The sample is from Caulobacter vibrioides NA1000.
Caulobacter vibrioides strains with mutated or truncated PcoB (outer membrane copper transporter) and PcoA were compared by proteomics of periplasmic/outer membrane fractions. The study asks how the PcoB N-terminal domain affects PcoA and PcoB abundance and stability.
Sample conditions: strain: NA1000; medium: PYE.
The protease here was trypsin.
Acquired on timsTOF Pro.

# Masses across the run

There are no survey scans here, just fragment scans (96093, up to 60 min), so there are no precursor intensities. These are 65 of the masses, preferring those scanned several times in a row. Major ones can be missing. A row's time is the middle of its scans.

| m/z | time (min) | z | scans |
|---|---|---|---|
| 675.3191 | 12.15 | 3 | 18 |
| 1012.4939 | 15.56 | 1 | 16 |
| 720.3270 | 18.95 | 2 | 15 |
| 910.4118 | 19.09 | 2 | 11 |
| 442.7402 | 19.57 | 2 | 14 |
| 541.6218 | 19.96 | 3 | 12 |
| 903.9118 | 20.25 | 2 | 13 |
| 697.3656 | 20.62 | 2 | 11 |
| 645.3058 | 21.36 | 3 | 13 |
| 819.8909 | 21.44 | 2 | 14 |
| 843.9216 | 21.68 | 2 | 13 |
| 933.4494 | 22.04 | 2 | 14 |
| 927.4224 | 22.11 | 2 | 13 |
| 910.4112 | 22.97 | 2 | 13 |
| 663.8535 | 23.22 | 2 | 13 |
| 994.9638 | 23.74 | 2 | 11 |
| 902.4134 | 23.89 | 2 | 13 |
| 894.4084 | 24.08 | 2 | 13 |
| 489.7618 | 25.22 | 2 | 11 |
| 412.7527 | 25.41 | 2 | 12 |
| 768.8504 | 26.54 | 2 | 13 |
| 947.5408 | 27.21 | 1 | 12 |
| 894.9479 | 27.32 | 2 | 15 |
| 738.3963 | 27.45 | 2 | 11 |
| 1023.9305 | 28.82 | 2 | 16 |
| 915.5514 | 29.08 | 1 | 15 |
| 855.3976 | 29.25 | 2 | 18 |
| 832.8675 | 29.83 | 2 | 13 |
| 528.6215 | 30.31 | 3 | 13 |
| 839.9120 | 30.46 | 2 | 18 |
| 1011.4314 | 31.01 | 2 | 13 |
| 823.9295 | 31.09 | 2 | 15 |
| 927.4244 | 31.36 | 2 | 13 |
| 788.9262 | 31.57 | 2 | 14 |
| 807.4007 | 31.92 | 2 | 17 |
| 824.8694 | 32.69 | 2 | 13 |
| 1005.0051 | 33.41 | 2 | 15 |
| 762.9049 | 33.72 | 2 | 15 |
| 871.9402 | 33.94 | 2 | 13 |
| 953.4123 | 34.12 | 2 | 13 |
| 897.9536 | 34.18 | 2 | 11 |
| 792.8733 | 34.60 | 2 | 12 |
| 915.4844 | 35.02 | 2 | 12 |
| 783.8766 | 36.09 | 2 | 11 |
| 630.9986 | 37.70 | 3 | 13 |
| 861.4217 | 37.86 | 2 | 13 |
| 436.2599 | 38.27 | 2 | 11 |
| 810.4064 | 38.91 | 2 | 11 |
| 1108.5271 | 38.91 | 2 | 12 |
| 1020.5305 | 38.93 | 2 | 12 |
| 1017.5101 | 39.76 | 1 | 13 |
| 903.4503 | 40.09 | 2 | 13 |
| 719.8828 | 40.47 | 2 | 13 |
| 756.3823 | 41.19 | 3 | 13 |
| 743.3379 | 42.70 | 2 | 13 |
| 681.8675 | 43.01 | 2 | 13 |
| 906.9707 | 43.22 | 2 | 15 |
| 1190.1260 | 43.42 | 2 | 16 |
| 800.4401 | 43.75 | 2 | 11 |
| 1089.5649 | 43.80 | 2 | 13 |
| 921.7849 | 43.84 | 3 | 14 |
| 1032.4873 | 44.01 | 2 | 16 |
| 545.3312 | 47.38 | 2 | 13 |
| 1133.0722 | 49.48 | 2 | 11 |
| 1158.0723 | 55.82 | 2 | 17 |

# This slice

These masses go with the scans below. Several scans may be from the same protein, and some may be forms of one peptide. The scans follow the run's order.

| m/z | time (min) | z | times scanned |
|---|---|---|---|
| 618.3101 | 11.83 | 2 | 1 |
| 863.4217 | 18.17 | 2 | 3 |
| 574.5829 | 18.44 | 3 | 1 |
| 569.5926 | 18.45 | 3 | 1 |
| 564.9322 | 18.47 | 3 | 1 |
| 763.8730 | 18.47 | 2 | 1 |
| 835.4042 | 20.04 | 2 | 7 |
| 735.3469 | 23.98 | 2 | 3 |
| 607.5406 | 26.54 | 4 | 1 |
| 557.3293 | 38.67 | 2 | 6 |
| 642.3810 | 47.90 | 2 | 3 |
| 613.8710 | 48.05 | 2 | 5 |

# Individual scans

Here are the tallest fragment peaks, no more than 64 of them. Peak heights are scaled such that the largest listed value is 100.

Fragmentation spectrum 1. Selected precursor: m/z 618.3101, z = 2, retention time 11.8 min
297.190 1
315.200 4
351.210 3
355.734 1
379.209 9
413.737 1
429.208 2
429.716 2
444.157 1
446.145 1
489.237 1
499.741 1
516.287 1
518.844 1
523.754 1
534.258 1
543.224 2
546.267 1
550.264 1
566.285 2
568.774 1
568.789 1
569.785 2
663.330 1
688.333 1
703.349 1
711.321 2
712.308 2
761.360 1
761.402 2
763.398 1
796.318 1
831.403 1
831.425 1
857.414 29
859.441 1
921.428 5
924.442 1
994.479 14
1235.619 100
Peak identities: y3-H2O 297.190; y3 315.200; b4 379.209; y8²⁺ 429.208; y9-NH3²⁺ 489.237; PGEVC(cam) internal 543.224; y11²⁺ 568.774; y6 703.349; b8 761.402; y8 857.414; b9 921.428; y9 994.479; p 1235.619
Best candidate: VAAHPGEVC(cam)PAK (99%)

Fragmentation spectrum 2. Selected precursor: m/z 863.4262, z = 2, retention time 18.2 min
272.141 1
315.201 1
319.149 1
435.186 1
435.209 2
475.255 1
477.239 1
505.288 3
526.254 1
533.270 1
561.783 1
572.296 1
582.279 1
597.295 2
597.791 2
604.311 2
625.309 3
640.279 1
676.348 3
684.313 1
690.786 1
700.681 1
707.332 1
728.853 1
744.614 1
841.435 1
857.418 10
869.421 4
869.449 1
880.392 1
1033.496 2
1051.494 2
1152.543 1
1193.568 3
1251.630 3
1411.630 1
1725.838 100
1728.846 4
Peak identities: y3 315.201; b8²⁺ 435.209; y9²⁺ 526.254; b5 533.270; y11²⁺ 597.295; y11²⁺ isotope 597.791; b6 604.311; y8 857.418; b8 869.421; y9-H2O 1033.496; y9 1051.494; b11 1152.543; y11 1193.568; b12 1251.630; b13 1411.630; p 1725.838
Best candidate: AAQYVAAH(cam)PGEVC(cam)PAK (40%); or another sequence or form (60%)

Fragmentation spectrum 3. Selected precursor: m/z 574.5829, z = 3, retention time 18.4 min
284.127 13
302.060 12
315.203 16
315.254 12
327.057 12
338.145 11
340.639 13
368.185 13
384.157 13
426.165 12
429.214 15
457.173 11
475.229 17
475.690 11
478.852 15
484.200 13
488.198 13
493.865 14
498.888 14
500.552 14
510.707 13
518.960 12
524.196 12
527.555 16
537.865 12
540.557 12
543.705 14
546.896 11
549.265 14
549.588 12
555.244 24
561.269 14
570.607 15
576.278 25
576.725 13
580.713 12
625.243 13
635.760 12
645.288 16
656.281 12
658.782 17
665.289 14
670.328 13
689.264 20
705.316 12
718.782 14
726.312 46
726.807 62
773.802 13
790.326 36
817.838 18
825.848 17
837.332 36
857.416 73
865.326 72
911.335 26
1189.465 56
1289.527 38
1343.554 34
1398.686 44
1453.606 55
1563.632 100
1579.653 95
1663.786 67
Peak identities: -
Best candidate: unidentified

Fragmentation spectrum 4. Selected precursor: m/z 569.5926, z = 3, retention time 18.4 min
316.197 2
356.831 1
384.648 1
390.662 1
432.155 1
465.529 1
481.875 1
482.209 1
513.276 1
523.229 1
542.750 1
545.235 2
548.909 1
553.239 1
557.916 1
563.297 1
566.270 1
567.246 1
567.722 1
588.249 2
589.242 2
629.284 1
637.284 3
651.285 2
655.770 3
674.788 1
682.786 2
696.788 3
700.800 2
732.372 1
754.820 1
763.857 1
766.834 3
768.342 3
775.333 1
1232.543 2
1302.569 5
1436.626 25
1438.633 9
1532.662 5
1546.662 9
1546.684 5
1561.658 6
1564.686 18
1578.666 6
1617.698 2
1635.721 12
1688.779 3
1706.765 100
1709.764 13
Peak identities: y7-H2O²⁺ 390.662; b11²⁺ 567.246; y12²⁺ 637.284; b13²⁺ 696.788; b12 1232.543; y13 1436.626; y14-H2O 1546.684; y14 1564.686; y15-H2O 1617.698; y15 1635.721; p 1706.765
Best candidate: AAQYVAAHPGEVC(cam)PAK with a calcium ion in place of two protons (+37.947 Da) (unlocalised) (35%); or another sequence or form (65%)

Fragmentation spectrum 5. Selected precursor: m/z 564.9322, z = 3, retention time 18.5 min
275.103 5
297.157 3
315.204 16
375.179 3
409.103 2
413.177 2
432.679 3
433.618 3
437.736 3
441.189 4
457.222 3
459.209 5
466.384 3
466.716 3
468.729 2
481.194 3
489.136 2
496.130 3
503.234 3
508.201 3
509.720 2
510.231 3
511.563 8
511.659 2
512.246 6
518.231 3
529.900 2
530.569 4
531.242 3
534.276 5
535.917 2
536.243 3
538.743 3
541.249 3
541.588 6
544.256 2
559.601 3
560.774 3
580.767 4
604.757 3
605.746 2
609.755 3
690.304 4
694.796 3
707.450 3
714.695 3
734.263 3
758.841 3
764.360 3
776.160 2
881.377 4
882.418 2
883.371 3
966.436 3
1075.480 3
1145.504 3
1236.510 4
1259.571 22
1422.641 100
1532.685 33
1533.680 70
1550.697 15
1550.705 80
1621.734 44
Peak identities: y3 315.204; y8-NH3²⁺ 432.679; y8²⁺ 441.189; y4-H2O 457.222; y9²⁺ 509.720; y10-H2O²⁺ 536.243; y15³⁺ 541.249; y11²⁺ 580.767; y8 881.377; y12 1259.571; y13 1422.641; y14-H2O 1532.685; y14-NH3 1533.680; y14 1550.697; y15 1621.734
Best candidate: AAQYVAAHPGEVC(cam)PAK plus an aluminium ion in place of three protons (+23.958 Da), site not determined (90%)

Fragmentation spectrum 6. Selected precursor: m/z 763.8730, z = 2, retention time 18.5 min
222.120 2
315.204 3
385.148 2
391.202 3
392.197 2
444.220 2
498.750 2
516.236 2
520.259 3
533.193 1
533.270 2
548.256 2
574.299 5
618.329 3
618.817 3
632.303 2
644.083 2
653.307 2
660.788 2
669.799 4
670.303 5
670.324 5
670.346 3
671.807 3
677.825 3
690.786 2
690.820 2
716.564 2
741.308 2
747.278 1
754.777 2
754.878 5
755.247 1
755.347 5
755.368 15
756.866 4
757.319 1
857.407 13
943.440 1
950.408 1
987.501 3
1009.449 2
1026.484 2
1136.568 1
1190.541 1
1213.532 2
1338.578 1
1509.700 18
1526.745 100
Against scan 1, this peptide measures about 291.13 Da heavier. Recurring here: that scan's y3 and y8. Moved by the same mass: that scan's b4 to 670.324 (b6 here).
Peak identities: y3 315.204; b3 391.202; b4-H2O 444.220; b5-NH3 516.236; b5 533.270; y5 574.299; b6-NH3 653.307; b6 670.324; b13²⁺ 690.820; p-H2O²⁺ 754.878; p-NH3²⁺ 755.368; y8 857.407; y11 1136.568; p 1526.745
Best candidate: QYVAAHPGEVC(cam)PAK (70%); or another sequence or form (30%)

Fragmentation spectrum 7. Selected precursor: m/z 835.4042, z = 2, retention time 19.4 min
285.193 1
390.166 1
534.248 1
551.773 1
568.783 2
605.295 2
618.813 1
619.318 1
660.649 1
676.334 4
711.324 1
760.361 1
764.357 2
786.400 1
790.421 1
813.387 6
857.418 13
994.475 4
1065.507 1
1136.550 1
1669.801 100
Compared with scan 1, this peptide measures about 434.19 Da heavier. The peaks in common include that scan's y8, y9 and y11²⁺. Moved by the same mass: that scan's b4 to 813.387 (b8 here).
Peak identities: b5 534.248; y11²⁺ 568.783; b6 605.295; b7 676.334; y7 760.361; y14²⁺ 764.357; b8 813.387; y8 857.418; y9 994.475; y10 1065.507; y11 1136.550; p 1669.801
Best candidate: AAQ(deam)YVAAHPGEVC(cam)PAK (85%); or another sequence or form (15%)

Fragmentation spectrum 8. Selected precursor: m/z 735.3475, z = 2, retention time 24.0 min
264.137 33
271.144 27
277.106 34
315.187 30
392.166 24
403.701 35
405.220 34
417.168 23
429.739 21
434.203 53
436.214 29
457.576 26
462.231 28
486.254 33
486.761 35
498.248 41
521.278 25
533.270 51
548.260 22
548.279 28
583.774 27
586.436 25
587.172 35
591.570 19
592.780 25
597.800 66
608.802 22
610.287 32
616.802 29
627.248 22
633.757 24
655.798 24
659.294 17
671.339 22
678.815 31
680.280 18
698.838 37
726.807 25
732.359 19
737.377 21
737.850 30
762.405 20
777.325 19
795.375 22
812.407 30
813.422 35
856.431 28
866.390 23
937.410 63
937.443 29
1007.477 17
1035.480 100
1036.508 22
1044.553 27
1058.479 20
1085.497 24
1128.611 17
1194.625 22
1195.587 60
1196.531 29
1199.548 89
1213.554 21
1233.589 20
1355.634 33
Peak identities: b3 271.144; b4 434.203; b5 533.270; b11²⁺ 548.260; b12²⁺ 597.800; y12-NH3²⁺ 655.798; y7-H2O 777.325; b8-NH3 795.375; b8 812.407; y8 866.390; y9 937.410; y10 1036.508; y11 1199.548
Best candidate: AAQYVAAHPGEVC(cam)P (99%)

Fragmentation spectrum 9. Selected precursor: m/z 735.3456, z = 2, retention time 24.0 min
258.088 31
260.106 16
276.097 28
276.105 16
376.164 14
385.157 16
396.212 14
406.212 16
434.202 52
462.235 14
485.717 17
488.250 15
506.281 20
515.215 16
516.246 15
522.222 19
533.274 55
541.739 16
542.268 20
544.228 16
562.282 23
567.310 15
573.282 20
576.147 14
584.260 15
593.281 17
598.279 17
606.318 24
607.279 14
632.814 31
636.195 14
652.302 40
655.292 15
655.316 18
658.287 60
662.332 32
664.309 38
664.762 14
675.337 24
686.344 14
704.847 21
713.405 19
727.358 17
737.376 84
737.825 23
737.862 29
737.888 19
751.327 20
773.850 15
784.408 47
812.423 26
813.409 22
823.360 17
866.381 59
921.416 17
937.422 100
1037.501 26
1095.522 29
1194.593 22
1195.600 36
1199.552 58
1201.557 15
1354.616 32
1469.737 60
The same precursor as scan 8 and at about the same time. Recurring here: scan 8's b4, b5, y8, y9 and y11.
Peak identities: y2 276.105; b4 434.202; AQYV internal 462.235; b5-NH3 516.246; b5 533.274; y6 658.287; y12²⁺ 664.309; b7 675.337; y8 866.381; y9 937.422; b11 1095.522; b12 1194.593; y11 1199.552; b13 1354.616
Best candidate: AAQYVAAHPGEVC(cam)P (99%)

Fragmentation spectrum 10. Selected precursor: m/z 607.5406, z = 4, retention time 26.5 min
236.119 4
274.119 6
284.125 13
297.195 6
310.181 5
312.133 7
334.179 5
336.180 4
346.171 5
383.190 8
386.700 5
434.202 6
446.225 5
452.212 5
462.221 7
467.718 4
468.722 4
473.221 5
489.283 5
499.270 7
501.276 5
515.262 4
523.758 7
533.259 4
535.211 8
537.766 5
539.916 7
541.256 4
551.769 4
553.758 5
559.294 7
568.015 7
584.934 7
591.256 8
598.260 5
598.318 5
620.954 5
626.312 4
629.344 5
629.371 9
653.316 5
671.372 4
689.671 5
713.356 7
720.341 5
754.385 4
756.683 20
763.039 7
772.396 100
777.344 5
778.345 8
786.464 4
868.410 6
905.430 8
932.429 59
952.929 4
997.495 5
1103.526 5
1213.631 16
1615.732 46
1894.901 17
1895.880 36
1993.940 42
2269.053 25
Against scan 8, the neutral mass is about 957.45 Da heavier. The peaks in common include scan 8's b4. Moved by the same mass: that scan's y9 to 1894.901 (y17 here), y10 to 1993.940 (y18 here).
Peak identities: PGE internal 284.125; PGEV internal 383.190; b4 434.202; b9-H2O²⁺ 446.225; y4 462.221; b5-H2O 515.262; y15³⁺ 584.934; y5 591.256; y6 777.344; y7 905.430; y18²⁺ 997.495; y14 1615.732; y17 1894.901; y18 1993.940
Best candidate: AAQYVAAHPGEVC(cam)PAKWEEGEK (90%)

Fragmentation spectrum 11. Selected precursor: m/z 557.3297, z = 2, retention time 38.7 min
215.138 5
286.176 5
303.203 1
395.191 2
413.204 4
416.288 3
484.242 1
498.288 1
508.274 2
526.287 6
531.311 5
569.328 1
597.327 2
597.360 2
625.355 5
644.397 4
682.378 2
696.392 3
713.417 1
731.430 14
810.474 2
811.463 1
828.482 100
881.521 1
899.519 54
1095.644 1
Peak identities: b2 215.138; b3 286.176; y3 303.203; PSLD internal 413.204; y4 416.288; y10-NH3²⁺ 498.288; PSLDL internal 526.287; y5 531.311; PSLDLV internal 625.355; y6 644.397; y7-H2O 713.417; y7 731.430; y8-H2O 810.474; b8 811.463; y8 828.482; y9 899.519
Best candidate: TLAPSLDLVGK (99%)

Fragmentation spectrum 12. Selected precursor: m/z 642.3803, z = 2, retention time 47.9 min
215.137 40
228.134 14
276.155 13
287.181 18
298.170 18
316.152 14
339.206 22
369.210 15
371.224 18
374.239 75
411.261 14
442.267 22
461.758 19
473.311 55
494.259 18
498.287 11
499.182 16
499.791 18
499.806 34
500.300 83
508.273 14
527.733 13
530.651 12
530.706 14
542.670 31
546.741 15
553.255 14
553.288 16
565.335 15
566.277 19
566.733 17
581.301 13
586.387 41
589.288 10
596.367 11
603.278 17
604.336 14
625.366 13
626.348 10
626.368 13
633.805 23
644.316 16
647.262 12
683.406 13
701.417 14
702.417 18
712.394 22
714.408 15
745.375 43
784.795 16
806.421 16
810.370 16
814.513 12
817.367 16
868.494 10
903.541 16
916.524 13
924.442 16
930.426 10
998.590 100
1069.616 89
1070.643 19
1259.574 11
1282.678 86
Against scan 11, the neutral mass is about 170.10 Da heavier. The peaks in common include that scan's b2. Moved by the same mass: scan 11's y3 to 473.311 (y4 here), y4 to 586.387 (y5 here), y5 to 701.417 (y6 here), y6 to 814.513 (y7 here), y8 to 998.590 (y9 here).
Peak identities: b2 215.137; SLD internal 316.152; LAPS internal 369.210; y3 374.239; y8-H2O²⁺ 442.267; y4 473.311; y9²⁺ 499.791; b6-H2O 565.335; y5 586.387; y6-H2O 683.406; y6 701.417; y7 814.513; y9 998.590; y10 1069.616
Best candidate: TLAPSLDLVGK(cam)I (70%); or another sequence or form (30%)

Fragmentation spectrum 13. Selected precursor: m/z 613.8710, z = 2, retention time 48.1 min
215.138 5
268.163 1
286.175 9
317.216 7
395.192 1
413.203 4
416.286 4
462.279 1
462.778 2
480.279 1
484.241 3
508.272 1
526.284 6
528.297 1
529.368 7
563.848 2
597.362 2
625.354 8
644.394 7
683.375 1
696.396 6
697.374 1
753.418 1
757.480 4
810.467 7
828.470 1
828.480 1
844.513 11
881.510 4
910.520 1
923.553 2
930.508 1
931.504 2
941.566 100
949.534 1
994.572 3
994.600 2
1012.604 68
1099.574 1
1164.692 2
Compared with scan 11, this peptide measures about 113.08 Da heavier. The peaks in common include scan 11's b2 and b3. Moved by the same mass: that scan's y3 to 416.286 (y4 here), y4 to 529.368 (y5 here), y5 to 644.394 (y6 here), y6 to 757.480 (y7 here), y7 to 844.513 (y8 here).
Peak identities: b2 215.138; b3-H2O 268.163; b3 286.175; y3 317.216; PSLD internal 413.203; y4 416.286; y9-H2O²⁺ 462.279; y9-NH3²⁺ 462.778; PSLDL internal 526.284; y5 529.368; PSLDLV internal 625.354; y6 644.394; y7 757.480; y8 844.513; b9 910.520; y9-H2O 923.553; y9 941.566; b10-H2O 949.534; y10-H2O 994.600; y10 1012.604
Best candidate: TLAPSLDLVGKI (99%)

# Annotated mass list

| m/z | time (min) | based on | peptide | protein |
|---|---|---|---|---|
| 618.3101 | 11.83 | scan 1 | VAAHPGEVC(cam)PAK | Alkyl hydroperoxide reductase C (A0A0H3CDP2) |
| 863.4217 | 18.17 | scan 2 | AAQYVAAH(cam)PGEVC(cam)PAK (only a guess) | Alkyl hydroperoxide reductase C (A0A0H3CDP2), if the peptide is right |
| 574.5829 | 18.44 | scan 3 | not assigned | - |
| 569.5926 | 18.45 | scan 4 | AAQYVAAHPGEVC(cam)PAK with a calcium ion in place of two protons (+37.947 Da); the site is not settled (only a guess) | Alkyl hydroperoxide reductase C (A0A0H3CDP2), if the peptide is right |
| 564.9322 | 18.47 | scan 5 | AAQYVAAHPGEVC(cam)PAK with an aluminium ion in place of three protons (+23.958 Da); the site is not settled | Alkyl hydroperoxide reductase C (A0A0H3CDP2) |
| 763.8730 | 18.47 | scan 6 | QYVAAHPGEVC(cam)PAK (uncertain) | Alkyl hydroperoxide reductase C (A0A0H3CDP2), if the peptide is right |
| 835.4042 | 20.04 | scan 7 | AAQ(deam)YVAAHPGEVC(cam)PAK | Alkyl hydroperoxide reductase C (A0A0H3CDP2) |
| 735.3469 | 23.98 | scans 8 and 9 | AAQYVAAHPGEVC(cam)P | Alkyl hydroperoxide reductase C (A0A0H3CDP2) |
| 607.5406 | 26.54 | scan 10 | AAQYVAAHPGEVC(cam)PAKWEEGEK | Alkyl hydroperoxide reductase C (A0A0H3CDP2) |
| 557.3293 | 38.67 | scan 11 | TLAPSLDLVGK | Alkyl hydroperoxide reductase C (A0A0H3CDP2) |
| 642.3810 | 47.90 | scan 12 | TLAPSLDLVGK(cam)I (uncertain) | Alkyl hydroperoxide reductase C (A0A0H3CDP2), if the peptide is right |
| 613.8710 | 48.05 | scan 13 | TLAPSLDLVGKI | Alkyl hydroperoxide reductase C (A0A0H3CDP2) |

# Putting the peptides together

- Scans 1, 5, 7, 8, 9, 10, 11 and 13: 6 peptides of Alkyl hydroperoxide reductase C (CCNA_03012, A0A0H3CDP2). These scans cover residues 154-187 of its 187 residues. Scans 2, 4, 6 and 12 may belong here too.